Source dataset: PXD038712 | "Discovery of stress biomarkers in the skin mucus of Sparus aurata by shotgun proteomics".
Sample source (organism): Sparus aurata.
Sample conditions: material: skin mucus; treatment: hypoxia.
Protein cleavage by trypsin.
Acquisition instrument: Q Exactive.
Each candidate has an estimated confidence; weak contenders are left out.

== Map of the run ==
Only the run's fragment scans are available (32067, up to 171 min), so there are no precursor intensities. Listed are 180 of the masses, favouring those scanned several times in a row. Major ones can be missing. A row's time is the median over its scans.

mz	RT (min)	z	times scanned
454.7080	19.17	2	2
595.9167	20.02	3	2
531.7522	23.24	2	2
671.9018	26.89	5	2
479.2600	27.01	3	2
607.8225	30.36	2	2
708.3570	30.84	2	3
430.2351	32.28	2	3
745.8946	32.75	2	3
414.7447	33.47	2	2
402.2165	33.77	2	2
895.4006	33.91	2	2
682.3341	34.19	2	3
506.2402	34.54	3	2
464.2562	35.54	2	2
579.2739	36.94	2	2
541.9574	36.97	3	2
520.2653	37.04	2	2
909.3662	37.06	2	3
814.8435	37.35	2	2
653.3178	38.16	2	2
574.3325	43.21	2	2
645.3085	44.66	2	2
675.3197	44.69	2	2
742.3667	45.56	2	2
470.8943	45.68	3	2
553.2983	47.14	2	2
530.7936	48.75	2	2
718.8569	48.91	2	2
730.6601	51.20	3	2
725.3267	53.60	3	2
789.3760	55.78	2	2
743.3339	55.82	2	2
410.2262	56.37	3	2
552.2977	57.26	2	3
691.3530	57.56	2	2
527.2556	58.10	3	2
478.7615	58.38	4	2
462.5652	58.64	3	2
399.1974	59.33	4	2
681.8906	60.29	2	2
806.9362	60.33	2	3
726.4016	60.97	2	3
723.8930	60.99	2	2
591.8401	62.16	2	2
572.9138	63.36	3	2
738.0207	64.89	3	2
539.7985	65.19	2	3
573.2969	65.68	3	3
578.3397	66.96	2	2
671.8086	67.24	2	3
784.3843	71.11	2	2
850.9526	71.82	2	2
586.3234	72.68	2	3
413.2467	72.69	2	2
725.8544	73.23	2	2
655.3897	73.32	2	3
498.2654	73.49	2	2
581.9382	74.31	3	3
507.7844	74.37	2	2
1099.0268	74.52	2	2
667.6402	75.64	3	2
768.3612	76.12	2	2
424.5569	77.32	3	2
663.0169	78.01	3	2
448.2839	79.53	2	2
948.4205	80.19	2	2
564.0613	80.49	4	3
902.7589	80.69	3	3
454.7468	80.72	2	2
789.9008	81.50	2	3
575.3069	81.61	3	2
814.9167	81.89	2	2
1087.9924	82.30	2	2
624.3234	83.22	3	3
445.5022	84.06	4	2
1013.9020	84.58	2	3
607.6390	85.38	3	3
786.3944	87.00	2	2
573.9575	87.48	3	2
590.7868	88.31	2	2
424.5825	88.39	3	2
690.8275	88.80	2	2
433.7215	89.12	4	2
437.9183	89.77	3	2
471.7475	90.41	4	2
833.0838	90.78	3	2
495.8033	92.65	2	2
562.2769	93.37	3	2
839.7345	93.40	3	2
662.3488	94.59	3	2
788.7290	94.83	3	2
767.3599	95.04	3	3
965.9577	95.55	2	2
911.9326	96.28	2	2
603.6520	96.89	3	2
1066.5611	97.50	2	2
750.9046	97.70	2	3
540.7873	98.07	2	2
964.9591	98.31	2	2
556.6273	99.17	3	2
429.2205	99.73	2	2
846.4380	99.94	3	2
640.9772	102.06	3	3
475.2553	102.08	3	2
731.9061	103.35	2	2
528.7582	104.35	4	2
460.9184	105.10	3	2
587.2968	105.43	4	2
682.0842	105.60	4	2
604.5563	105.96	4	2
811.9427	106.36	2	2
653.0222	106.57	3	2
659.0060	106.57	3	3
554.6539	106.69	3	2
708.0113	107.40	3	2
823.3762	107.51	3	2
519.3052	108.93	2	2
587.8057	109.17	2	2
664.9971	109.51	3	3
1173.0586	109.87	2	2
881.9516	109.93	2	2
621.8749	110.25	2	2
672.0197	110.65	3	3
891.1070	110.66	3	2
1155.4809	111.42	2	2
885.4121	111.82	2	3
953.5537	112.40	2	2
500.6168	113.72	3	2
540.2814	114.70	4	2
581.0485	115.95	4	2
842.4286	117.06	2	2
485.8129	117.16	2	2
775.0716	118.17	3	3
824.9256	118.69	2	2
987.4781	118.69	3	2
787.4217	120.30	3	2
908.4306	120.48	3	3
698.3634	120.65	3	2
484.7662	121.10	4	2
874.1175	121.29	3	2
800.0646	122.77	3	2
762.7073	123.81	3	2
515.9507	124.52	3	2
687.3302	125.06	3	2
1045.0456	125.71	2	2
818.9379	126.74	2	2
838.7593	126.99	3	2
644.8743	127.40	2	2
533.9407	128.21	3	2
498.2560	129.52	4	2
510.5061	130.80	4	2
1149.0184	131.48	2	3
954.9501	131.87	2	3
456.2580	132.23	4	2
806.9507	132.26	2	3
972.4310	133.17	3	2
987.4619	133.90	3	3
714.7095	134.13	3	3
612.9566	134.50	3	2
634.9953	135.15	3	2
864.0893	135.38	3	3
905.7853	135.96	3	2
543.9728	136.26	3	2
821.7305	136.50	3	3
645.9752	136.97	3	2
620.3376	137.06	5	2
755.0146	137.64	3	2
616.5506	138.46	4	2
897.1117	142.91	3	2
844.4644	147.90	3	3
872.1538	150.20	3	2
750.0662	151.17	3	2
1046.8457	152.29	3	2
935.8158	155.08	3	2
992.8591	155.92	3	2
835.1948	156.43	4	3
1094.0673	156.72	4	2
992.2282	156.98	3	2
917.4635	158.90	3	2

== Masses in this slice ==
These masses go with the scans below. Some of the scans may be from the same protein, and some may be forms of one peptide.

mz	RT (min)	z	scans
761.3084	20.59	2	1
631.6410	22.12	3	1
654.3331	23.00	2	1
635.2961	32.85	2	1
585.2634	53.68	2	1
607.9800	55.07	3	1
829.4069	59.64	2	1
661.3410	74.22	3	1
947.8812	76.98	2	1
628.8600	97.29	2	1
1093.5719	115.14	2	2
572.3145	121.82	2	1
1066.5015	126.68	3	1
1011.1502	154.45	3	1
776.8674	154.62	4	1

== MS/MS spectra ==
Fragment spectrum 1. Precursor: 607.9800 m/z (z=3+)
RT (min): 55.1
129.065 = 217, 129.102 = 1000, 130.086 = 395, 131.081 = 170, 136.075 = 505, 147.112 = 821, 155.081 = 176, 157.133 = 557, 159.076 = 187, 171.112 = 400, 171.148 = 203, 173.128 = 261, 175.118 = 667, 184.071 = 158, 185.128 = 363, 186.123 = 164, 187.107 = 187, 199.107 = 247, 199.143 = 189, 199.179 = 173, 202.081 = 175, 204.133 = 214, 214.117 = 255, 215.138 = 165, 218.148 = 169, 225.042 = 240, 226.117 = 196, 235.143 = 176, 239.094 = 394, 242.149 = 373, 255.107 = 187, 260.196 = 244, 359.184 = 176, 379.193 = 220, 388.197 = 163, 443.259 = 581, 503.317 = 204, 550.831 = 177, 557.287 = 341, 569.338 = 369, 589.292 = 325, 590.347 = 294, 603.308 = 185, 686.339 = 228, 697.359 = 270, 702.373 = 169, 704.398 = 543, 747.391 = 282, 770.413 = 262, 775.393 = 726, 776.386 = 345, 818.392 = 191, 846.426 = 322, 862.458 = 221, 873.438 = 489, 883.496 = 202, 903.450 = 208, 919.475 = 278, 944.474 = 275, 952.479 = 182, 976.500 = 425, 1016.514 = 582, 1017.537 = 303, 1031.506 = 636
Call: MARPFTAAGGSANSGSVIK [99%]
Explained peaks: 147.112 y_1+, 260.196 y_2+, 503.317 y_5+, 590.347 y_6+, 862.458 y_9+, 919.475 y_10+, 976.500 y_11+, 359.184 b_3+, 603.308 b_5+, 775.393 b_7+, 388.197 b_7++, 846.426 b_8+, 903.450 b_9+, 129.102 y_1-H2O+, 130.086 y_1-NH3+, 215.138 y_4-NH3++, 686.339 b_6-H2O+, 379.193 b_7-H2O++, 747.391 a_7+, 184.071 int. GGS-H2O, 202.081 int. GGS

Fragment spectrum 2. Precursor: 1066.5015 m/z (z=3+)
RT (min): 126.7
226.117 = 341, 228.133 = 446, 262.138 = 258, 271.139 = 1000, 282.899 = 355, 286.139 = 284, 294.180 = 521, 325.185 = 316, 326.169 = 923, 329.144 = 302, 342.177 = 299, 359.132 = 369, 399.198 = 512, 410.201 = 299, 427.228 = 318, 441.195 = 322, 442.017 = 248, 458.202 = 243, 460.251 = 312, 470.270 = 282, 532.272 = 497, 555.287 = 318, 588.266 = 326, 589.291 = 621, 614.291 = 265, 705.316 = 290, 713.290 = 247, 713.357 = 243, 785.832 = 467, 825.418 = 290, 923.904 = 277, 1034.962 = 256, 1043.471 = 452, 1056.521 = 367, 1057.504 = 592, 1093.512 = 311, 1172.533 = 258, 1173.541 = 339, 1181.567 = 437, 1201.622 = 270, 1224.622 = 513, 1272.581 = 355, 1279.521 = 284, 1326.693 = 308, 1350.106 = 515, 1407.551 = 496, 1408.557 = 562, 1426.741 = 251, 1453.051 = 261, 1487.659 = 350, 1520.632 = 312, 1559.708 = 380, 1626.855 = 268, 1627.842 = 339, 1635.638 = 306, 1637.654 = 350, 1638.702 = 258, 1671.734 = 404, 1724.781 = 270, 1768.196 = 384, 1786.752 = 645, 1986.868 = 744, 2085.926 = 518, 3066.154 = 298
Call: AAQAGVGVGDWVVSIDNANAEDMTHVEAQNK via the M+1 peak [90%]
Explained peaks: 460.251 y_4+, 589.291 y_5+, 825.418 y_7+, 1057.504 y_9+, 1172.533 y_10+, 1671.734 y_15+, 1786.752 y_16+, 1986.868 y_18+, 2085.926 y_19+, 1043.471 y_19++, 1350.106 y_25++, 271.139 b_3+, 342.177 b_4+, 399.198 b_5+, 555.287 b_7+, 1034.962 y_19-NH3++, 228.133 int. AGV, 329.144 int. EAQ, 359.132 int. GDW, 458.202 int. VGDW, 1173.541 y_10+ M+1

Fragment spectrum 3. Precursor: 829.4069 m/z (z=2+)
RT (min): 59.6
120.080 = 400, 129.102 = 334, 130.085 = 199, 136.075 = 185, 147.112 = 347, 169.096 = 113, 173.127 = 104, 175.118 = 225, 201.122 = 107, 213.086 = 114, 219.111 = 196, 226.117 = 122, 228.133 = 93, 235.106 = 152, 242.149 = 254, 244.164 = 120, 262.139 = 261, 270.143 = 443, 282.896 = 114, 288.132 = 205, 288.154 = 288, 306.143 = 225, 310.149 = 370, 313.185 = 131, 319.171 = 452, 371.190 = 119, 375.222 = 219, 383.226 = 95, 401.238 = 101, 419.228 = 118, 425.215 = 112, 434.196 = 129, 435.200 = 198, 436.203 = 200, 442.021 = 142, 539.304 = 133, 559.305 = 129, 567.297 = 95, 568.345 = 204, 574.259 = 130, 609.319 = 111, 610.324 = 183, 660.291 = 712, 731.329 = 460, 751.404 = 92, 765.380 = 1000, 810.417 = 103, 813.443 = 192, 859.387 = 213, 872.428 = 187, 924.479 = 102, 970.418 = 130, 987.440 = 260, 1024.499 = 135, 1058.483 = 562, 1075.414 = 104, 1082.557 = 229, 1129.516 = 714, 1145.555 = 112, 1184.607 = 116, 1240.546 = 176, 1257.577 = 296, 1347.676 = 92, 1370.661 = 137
Call: SSILQAAQQAPEDSGR [99%]
Explained peaks: 175.118 y_1+, 319.171 y_3+, 434.196 y_4+, 660.291 y_6+, 731.329 y_7+, 859.387 y_8+, 987.440 y_9+, 1058.483 y_10+, 1129.516 y_11+, 1257.577 y_12+, 1370.661 y_13+, 288.154 b_3+, 401.238 b_4+, 970.418 y_9-NH3+, 1240.546 y_12-NH3+, 270.143 b_3-H2O+, 383.226 b_4-H2O+, 313.185 int. LQA, 425.215 int. QQAP

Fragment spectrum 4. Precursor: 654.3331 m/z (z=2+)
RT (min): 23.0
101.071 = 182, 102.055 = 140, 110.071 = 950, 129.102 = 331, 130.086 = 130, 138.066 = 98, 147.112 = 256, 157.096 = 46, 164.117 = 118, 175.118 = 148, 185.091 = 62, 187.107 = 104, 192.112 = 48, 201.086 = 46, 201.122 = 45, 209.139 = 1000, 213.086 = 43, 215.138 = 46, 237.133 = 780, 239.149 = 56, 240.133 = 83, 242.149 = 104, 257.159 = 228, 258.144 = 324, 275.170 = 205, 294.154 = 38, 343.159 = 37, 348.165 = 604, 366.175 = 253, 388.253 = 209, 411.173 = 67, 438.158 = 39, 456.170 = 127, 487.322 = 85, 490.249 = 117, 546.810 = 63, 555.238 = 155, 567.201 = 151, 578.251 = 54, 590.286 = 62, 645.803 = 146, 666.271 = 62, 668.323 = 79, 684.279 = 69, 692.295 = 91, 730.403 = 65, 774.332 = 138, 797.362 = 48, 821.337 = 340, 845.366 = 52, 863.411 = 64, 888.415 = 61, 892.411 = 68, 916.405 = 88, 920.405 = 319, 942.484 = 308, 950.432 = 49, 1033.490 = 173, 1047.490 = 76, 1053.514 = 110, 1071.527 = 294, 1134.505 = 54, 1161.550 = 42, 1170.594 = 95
Call: HVEPDNEVIQK [99%]
Explained peaks: 147.112 y_1+, 275.170 y_2+, 388.253 y_3+, 487.322 y_4+, 730.403 y_6+, 942.484 y_8+, 1071.527 y_9+, 1170.594 y_10+, 237.133 b_2+, 366.175 b_3+, 578.251 b_5+, 692.295 b_6+, 821.337 b_7+, 411.173 b_7++, 920.405 b_8+, 1033.490 b_9+, 1161.550 b_10+, 129.102 y_1-H2O+, 130.086 y_1-NH3+, 257.159 y_2-H2O+, 258.144 y_2-NH3+, 1053.514 y_9-H2O+, 348.165 b_3-H2O+, 209.139 a_2+, 892.411 a_8+, 185.091 int. PD-CO, 213.086 int. PD, 242.149 int. IQ, 343.159 int. NEV, 456.170 int. EPDN, 555.238 int. PDNEV, 668.323 int. PDNEVI, 101.071 Q immonium, 102.055 E immonium, 110.071 H immonium
Probably co-isolated: RAEAGSSDAAPSSDGSLDAAK/3 at m/z 654.97, with 774.332 b_8+, 845.366 b_9+, 863.411 y_9+, 916.405 b_10+, 950.432 y_10+, 1047.490 y_11+

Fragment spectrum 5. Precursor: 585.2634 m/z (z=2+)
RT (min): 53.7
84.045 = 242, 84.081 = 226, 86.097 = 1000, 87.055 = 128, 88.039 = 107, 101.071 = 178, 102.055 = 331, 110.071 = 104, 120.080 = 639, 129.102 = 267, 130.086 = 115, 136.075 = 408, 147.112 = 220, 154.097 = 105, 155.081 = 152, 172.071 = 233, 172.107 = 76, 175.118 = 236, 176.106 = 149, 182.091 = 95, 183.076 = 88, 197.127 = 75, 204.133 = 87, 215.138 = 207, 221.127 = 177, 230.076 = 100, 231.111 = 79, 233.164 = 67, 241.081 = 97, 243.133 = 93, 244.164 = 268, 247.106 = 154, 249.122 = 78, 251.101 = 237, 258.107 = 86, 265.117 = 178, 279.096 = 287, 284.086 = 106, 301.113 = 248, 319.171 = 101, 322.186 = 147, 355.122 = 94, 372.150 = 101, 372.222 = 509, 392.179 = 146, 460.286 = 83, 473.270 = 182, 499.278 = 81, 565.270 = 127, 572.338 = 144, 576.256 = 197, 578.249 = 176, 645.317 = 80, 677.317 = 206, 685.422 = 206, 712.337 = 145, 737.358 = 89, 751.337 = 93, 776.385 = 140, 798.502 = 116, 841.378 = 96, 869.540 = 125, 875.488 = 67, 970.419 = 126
Call: QAEEFNEFR [99%]
Explained peaks: 175.118 y_1+, 322.186 y_2+, 565.270 y_4+, 712.337 y_5+, 841.378 y_6+, 970.419 y_7+, 182.091 b_2-H2O+, 183.076 b_2-NH3+, 101.071 a_1+, 172.107 a_2+, 576.256 precursor-H2O++, 84.045 E-H2O immonium, 87.055 N immonium, 102.055 E immonium, 120.080 F immonium
Probably co-isolated: NGEALLVTPAGK/2 at m/z 585.33, with 147.112 y_1+, 172.071 b_2+, 204.133 y_2+, 301.113 b_3+, 372.150 b_4+, 372.222 y_4+, 473.270 y_5+, 572.338 y_6+, 685.422 y_7+, 798.502 y_8+, 869.540 y_9+

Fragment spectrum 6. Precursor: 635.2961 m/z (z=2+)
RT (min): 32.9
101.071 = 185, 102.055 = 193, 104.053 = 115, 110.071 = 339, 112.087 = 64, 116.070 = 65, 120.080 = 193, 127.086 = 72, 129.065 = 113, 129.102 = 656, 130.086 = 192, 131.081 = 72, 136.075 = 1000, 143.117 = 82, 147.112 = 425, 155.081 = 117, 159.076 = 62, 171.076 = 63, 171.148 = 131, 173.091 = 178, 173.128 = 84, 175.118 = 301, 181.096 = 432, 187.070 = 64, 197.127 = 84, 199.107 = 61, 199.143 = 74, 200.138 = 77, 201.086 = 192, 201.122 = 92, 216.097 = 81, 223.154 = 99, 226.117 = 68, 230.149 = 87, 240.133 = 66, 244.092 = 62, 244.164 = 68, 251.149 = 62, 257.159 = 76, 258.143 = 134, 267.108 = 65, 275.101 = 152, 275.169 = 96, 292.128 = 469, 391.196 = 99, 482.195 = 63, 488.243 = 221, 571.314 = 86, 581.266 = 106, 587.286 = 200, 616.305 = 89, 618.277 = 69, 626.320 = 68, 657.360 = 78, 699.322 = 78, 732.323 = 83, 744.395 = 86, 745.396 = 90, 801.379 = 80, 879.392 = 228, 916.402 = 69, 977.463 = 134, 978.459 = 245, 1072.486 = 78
Call: YQVFNNNDQK [99%]
Explained peaks: 147.112 y_1+, 275.169 y_2+, 618.277 y_5+, 732.323 y_6+, 879.392 y_7+, 978.459 y_8+, 292.128 b_2+, 391.196 b_3+, 129.102 y_1-H2O+, 130.086 y_1-NH3+, 257.159 y_2-H2O+, 258.143 y_2-NH3+, 275.101 b_2-NH3+, 101.071 Q immonium, 120.080 F immonium, 136.075 Y immonium

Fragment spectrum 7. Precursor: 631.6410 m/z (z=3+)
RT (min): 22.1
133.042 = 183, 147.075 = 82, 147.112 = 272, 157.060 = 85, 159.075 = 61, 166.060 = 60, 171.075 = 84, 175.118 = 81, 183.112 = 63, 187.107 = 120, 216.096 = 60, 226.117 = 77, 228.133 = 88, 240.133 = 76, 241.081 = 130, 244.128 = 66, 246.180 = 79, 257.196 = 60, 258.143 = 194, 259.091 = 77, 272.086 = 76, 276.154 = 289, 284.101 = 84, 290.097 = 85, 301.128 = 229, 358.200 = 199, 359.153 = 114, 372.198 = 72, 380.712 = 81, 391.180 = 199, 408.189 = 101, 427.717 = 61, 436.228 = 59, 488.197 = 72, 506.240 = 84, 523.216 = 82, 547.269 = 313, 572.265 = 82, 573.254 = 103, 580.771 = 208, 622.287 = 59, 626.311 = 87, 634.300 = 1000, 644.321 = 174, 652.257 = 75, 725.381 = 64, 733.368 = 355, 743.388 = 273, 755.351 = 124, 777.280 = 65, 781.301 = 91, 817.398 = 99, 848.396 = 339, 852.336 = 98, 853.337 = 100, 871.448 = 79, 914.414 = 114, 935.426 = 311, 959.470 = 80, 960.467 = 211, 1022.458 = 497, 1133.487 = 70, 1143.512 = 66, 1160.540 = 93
Call: KKEEEVQSSDVSGVDEK [99%]
Explained peaks: 147.112 y_1+, 276.154 y_2+, 391.180 y_3+, 547.269 y_5+, 634.300 y_6+, 733.368 y_7+, 848.396 y_8+, 935.426 y_9+, 1022.458 y_10+, 257.196 b_2+, 258.143 b_4++, 644.321 b_5+, 743.388 b_6+, 372.198 b_6++, 871.448 b_7+, 436.228 b_7++, 1160.540 b_10+, 580.771 b_10++, 1133.487 y_11-NH3+, 626.311 b_5-H2O+, 725.381 b_6-H2O+, 427.717 b_7-NH3++, 1143.512 b_10-NH3+, 187.107 int. VS, 216.096 int. QS, 226.117 int. VSG-H2O, 228.133 int. VQ, 241.081 int. EE-H2O, 244.128 int. VSG, 259.091 int. EE, 272.086 int. SSD-H2O, 290.097 int. SSD, 359.153 int. DVSG

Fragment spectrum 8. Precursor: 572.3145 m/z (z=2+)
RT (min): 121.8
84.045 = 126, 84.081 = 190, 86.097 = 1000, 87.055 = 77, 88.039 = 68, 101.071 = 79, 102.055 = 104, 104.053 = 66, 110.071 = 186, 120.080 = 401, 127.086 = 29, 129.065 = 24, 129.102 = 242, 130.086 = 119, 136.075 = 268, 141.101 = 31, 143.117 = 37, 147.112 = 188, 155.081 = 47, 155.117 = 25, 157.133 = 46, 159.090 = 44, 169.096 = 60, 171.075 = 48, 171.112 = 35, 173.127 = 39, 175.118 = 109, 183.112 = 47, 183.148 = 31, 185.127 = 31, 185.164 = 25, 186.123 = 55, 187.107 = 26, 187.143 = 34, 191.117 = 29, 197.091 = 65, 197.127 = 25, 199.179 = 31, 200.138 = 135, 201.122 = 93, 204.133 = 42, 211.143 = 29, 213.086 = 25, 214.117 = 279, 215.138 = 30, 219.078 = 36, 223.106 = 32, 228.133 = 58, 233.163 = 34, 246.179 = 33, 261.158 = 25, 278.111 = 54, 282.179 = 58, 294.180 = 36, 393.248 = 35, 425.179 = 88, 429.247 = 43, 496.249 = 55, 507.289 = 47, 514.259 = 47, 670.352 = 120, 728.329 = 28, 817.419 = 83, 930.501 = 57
Call: VNLFYNFVK [99%]
Explained peaks: 147.112 y_1+, 246.179 y_2+, 393.248 y_3+, 507.289 y_4+, 670.352 y_5+, 817.419 y_6+, 930.501 y_7+, 214.117 b_2+, 129.102 y_1-H2O+, 130.086 y_1-NH3+, 514.259 y_8-NH3++, 197.091 b_2-NH3+, 186.123 a_2+, 200.138 int. NL-CO, 228.133 int. NL, 233.163 int. LF-CO, 261.158 int. LF, 278.111 int. YN, 425.179 int. FYN, 84.081 K-NH3 immonium, 86.097 L/I immonium, 87.055 N immonium, 120.080 F immonium, 136.075 Y immonium

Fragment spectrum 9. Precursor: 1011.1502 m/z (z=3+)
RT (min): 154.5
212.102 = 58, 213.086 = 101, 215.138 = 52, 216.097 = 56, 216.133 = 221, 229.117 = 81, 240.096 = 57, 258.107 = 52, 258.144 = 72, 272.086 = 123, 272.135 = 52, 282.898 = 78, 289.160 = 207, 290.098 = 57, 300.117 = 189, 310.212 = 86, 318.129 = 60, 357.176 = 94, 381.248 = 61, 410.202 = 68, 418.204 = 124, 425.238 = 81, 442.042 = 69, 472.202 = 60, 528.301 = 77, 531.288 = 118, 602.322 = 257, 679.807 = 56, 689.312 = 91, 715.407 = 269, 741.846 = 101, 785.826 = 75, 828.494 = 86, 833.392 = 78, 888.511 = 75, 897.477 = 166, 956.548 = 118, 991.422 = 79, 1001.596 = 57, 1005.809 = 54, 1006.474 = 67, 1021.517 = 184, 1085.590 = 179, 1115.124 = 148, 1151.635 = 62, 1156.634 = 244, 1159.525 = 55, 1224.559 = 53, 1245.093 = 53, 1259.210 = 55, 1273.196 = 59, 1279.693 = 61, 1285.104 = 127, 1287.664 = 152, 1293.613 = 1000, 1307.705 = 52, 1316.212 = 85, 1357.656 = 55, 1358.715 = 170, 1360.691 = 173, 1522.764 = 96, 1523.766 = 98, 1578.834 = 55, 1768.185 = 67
Call: (ac)-STSKSNM(ox)SDLGQSLYAM(ox)AEQLIALENR [90%]
Explained peaks: 289.160 y_2+, 418.204 y_3+, 531.288 y_4+, 602.322 y_5+, 715.407 y_6+, 828.494 y_7+, 956.548 y_8+, 1085.590 y_9+, 1156.634 y_10+, 1293.613 y_23++, 1357.656 y_24++, 318.129 b_3+, 272.135 y_2-NH3+, 1285.104 y_23-NH3++, 213.086 b_2-H2O+, 300.117 b_3-H2O+, 216.097 int. QS, 216.133 int. SK, 229.117 int. DL, 240.096 int. EQ-H2O, 258.107 int. EQ, 357.176 int. LEN

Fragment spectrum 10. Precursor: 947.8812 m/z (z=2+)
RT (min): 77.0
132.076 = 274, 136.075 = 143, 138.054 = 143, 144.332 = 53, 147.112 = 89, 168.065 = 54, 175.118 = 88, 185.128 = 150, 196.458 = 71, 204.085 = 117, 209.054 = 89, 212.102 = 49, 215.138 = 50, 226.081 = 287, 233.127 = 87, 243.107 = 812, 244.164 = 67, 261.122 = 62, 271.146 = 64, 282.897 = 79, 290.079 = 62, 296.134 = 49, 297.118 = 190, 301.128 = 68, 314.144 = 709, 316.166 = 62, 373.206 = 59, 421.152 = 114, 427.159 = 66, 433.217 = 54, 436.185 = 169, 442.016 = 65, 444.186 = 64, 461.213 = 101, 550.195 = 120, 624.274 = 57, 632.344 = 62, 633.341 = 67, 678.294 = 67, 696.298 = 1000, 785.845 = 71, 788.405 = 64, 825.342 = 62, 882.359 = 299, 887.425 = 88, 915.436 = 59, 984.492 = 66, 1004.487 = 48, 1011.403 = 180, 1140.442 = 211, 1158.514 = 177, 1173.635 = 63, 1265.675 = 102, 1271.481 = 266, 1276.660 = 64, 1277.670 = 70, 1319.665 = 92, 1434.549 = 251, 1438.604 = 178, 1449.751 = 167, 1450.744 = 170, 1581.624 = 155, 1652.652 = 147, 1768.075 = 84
Call: NQAFYMEEGEPYC(cam)EK [99%]
Explained peaks: 147.112 y_1+, 436.185 y_3+, 696.298 y_5+, 825.342 y_6+, 882.359 y_7+, 1011.403 y_8+, 1140.442 y_9+, 1271.481 y_10+, 1434.549 y_11+, 1581.624 y_12+, 1652.652 y_13+, 243.107 b_2+, 314.144 b_3+, 461.213 b_4+, 624.274 b_5+, 678.294 y_5-H2O+, 226.081 b_2-NH3+, 296.134 b_3-H2O+, 297.118 b_3-NH3+, 444.186 b_4-NH3+, 433.217 a_4+, 233.127 int. PY-CO, 261.122 int. PY, 290.079 int. C(cam)E, 421.152 int. PYC(cam), 550.195 int. EPYC(cam), 136.075 Y immonium

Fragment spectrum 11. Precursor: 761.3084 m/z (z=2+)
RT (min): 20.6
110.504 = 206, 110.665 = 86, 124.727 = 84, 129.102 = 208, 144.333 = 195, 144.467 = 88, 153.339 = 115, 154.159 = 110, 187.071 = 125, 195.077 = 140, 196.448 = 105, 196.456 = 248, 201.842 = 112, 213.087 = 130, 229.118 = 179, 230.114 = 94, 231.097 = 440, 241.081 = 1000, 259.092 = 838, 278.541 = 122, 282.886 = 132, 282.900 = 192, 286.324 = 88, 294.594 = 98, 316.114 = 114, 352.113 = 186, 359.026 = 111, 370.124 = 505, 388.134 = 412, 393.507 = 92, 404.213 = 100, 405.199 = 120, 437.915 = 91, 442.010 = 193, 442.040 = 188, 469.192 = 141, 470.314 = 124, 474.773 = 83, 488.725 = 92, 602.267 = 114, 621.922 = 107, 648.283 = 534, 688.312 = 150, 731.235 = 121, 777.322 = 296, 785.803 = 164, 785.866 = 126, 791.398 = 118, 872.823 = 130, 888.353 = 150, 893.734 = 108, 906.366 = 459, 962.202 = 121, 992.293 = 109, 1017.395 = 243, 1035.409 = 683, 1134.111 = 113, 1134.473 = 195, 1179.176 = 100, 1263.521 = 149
Call: EEEVEEEGGEEEK [99%]
Explained peaks: 405.199 y_3+, 648.283 y_6+, 777.322 y_7+, 906.366 y_8+, 1035.409 y_9+, 1134.473 y_10+, 1263.521 y_11+, 259.092 b_2+, 388.134 b_3+, 129.102 y_1-H2O+, 888.353 y_8-H2O+, 1017.395 y_9-H2O+, 241.081 b_2-H2O+, 370.124 b_3-H2O+, 469.192 b_4-H2O+, 231.097 a_2+, 187.071 int. EG, 229.118 int. EV, 316.114 int. EEG

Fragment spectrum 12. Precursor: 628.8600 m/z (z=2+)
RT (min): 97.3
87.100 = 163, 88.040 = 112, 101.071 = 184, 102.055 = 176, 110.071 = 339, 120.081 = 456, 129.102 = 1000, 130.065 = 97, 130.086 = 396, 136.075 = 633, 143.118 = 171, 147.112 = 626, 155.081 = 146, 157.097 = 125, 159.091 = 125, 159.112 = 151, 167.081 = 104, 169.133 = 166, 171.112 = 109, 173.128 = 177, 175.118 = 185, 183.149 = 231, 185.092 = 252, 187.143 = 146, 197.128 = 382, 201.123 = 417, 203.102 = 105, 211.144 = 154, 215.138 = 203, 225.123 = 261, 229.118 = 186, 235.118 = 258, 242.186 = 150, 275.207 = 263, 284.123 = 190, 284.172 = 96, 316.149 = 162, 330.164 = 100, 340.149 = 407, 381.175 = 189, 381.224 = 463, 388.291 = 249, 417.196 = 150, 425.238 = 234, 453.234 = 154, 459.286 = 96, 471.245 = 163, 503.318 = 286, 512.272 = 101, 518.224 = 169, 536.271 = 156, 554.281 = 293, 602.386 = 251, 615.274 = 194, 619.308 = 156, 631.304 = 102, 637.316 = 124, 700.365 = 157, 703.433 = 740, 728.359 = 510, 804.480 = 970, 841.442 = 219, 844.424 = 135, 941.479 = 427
Call: (pyro)-QLDLTTVDLKK [99%]
Explained peaks: 147.112 y_1+, 275.207 y_2+, 388.291 y_3+, 503.318 y_4+, 602.386 y_5+, 703.433 y_6+, 804.480 y_7+, 459.286 y_8++, 225.123 b_2+, 340.149 b_3+, 453.234 b_4+, 554.281 b_5+, 129.102 y_1-H2O+, 130.086 y_1-NH3+, 536.271 b_5-H2O+, 637.316 b_6-H2O+, 197.128 a_2+, 425.238 a_4+, 316.149 int. TVD, 330.164 int. DLT, 417.196 int. TTVD, 88.040 D immonium, 101.071 Q immonium
Probably co-isolated: LPPGEYAIVPSTFQPHK/3 at m/z 627.67, with 211.144 b_2+, 284.172 y_2+, 381.224 y_3+, 728.359 b_7+, 841.442 b_8+, 844.424 y_7+, 941.479 y_8+

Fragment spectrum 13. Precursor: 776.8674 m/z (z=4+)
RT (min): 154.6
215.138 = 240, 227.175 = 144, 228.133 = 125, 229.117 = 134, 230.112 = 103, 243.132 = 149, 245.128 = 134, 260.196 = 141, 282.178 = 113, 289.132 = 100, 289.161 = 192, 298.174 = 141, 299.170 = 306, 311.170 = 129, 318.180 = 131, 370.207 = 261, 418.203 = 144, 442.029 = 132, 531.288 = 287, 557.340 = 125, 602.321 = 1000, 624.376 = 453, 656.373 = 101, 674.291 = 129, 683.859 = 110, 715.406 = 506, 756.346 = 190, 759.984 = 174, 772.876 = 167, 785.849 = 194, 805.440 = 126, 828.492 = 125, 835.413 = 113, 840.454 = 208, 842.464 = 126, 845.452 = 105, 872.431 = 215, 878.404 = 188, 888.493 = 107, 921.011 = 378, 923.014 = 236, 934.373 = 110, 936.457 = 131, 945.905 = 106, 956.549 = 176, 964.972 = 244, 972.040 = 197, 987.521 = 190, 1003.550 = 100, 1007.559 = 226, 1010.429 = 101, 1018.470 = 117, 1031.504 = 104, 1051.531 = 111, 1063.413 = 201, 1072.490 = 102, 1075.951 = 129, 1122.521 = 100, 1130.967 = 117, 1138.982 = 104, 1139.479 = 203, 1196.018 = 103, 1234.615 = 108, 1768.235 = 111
Call: M(ox)STSKSNMSDLGQSLYAMAEQLIALENR [35%]; MSTSKSNMSDLGQSLYAM(ox)AEQLIALENR [30%]; MSTSKSNM(ox)SDLGQSLYAMAEQLIALENR [25%]
Explained peaks under the best match: 289.161 y_2+, 418.203 y_3+, 531.288 y_4+, 602.321 y_5+, 715.406 y_6+, 828.492 y_7+, 956.549 y_8+, 1010.429 b_19++, 1138.982 b_21++, 299.170 int. LGQ, 1139.479 b_21++ M+1

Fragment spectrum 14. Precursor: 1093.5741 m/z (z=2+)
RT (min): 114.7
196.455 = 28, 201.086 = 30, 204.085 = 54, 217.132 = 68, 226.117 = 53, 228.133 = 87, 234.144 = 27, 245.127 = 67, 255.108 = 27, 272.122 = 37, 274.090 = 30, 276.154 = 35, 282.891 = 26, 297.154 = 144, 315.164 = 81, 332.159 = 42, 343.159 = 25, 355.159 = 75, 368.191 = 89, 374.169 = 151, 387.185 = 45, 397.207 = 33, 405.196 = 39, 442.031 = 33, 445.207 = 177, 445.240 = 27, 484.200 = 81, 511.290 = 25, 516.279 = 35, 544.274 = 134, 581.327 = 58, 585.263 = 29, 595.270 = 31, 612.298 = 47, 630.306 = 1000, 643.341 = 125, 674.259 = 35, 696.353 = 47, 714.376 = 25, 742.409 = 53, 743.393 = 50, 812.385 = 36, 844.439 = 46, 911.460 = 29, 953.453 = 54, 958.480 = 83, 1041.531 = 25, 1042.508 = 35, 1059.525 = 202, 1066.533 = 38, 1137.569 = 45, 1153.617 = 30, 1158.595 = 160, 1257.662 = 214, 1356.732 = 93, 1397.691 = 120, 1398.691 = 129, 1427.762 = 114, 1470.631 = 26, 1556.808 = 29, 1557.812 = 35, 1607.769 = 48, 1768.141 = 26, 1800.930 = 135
Call: INSAPFEAVVVTNTIPQEEK [99%]
Explained peaks: 276.154 y_2+, 405.196 y_3+, 630.306 y_5+, 743.393 y_6+, 844.439 y_7+, 958.480 y_8+, 1059.525 y_9+, 1158.595 y_10+, 1257.662 y_11+, 1356.732 y_12+, 1427.762 y_13+, 1800.930 y_16+, 228.133 b_2+, 315.164 b_3+, 387.185 y_3-H2O+, 612.298 y_5-H2O+, 1042.508 y_9-NH3+, 297.154 b_3-H2O+, 368.191 b_4-H2O+, 812.385 b_8-H2O+, 911.460 b_9-H2O+, 201.086 int. EA, 217.132 int. PF-CO, 226.117 int. PQ, 245.127 int. PF, 355.159 int. PQE, 374.169 int. PFE, 445.207 int. APFE, 484.200 int. PQEE, 544.274 int. PFEAV, 643.341 int. PFEAVV
Probably co-isolated: AAEATDDIPYAIAADDAIYSK/2 at m/z 1092.52, with 234.144 y_2+, 272.122 b_3+, 343.159 b_4+, 397.207 y_3+, 581.327 y_5+, 674.259 b_7+, 696.353 y_6+, 953.453 y_9+, 1066.533 y_10+, 1137.569 y_11+, 1397.691 y_13+

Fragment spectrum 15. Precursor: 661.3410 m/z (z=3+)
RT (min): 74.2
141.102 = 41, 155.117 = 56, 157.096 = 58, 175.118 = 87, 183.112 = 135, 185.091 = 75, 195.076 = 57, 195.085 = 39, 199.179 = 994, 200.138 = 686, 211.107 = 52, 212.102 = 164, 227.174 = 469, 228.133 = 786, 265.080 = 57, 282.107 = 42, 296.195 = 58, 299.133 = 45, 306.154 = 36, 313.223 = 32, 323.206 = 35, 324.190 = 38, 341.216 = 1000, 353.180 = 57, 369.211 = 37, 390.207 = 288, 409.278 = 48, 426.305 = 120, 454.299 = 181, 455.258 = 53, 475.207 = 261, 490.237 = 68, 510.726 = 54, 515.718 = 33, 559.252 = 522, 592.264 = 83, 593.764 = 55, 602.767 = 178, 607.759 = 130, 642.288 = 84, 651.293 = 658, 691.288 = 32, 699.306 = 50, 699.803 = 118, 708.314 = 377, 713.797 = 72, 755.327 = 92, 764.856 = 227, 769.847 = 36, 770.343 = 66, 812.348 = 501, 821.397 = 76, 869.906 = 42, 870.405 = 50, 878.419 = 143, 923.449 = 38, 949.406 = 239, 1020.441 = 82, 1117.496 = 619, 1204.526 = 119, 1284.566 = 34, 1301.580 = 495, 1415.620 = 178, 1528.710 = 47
Call: LLNIIDM(ox)KFLHGYYEP [85%]
Explained peaks: 1415.620 y_11+, 708.314 y_11++, 1528.710 y_12+, 764.856 y_12++, 821.397 y_13++, 878.419 y_14++, 227.174 b_2+, 341.216 b_3+, 454.299 b_4+, 642.288 y_10-NH3++, 699.306 y_11-H2O++, 699.803 y_11-NH3++, 869.906 y_14-NH3++, 323.206 b_3-H2O+, 324.190 b_3-NH3+, 199.179 a_2+, 313.223 a_3+, 426.305 a_4+, 870.405 y_14-NH3++ M+1

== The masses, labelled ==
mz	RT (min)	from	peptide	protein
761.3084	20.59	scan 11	EEEVEEEGGEEEK	matr3l1.2
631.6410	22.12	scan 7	KKEEEVQSSDVSGVDEK	matr3l1.2
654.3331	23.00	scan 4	HVEPDNEVIQK	HAGH
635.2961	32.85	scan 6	YQVFNNNDQK	AIG1-type G domain-containing protein (A0A671UWP1)
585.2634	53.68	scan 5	QAEEFNEFR	AIG1-type G domain-containing protein (A0A671UWP1)
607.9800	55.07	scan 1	MARPFTAAGGSANSGSVIK	PDLIM7
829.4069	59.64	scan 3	SSILQAAQQAPEDSGR	PDLIM7
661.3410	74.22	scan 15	LLNIIDM(ox)KFLHGYYEP	CPSF1
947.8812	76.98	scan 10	NQAFYMEEGEPYC(cam)EK	PDLIM7
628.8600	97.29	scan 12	(pyro)-QLDLTTVDLKK	MANF
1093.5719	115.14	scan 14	INSAPFEAVVVTNTIPQEEK	ribose-phosphate diphosphokinase (A0A671XCG2)
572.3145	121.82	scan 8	VNLFYNFVK	EIF5
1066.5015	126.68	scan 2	AAQAGVGVGDWVVSIDNANAEDMTHVEAQNK via the M+1 peak	PDLIM7
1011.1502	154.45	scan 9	(ac)-STSKSNM(ox)SDLGQSLYAM(ox)AEQLIALENR	Complement C1q-like protein 4 (A0A671VUP3)
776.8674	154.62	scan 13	M(ox)STSKSNMSDLGQSLYAMAEQLIALENR (site uncertain)	Complement C1q-like protein 4 (A0A671VUP3)

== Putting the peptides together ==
- Scans 1, 2, 3 and 10: 4 peptides of PDZ and LIM domain protein 7 (PDLIM7, A0A671UTD6). These scans cover residues 39-69, 95-113, 198-213 and 311-325 of its 392 residues.
- Scans 5 and 6: 2 peptides of AIG1-type G domain-containing protein (A0A671UWP1). These scans cover residues 166-175 and 421-429 of its 529 residues.
- Scans 7 and 11: 2 peptides of Matrin 3-like 1.1 (matr3l1.2, A0A671UB95). These scans cover residues 830-842 and 850-866 of its 952 residues.
- Scans 9 and 13: 2 peptides of Complement C1q-like protein 4 (LOC115590163, A0A671VUP3). These scans cover residues 1-28 of its 168 residues.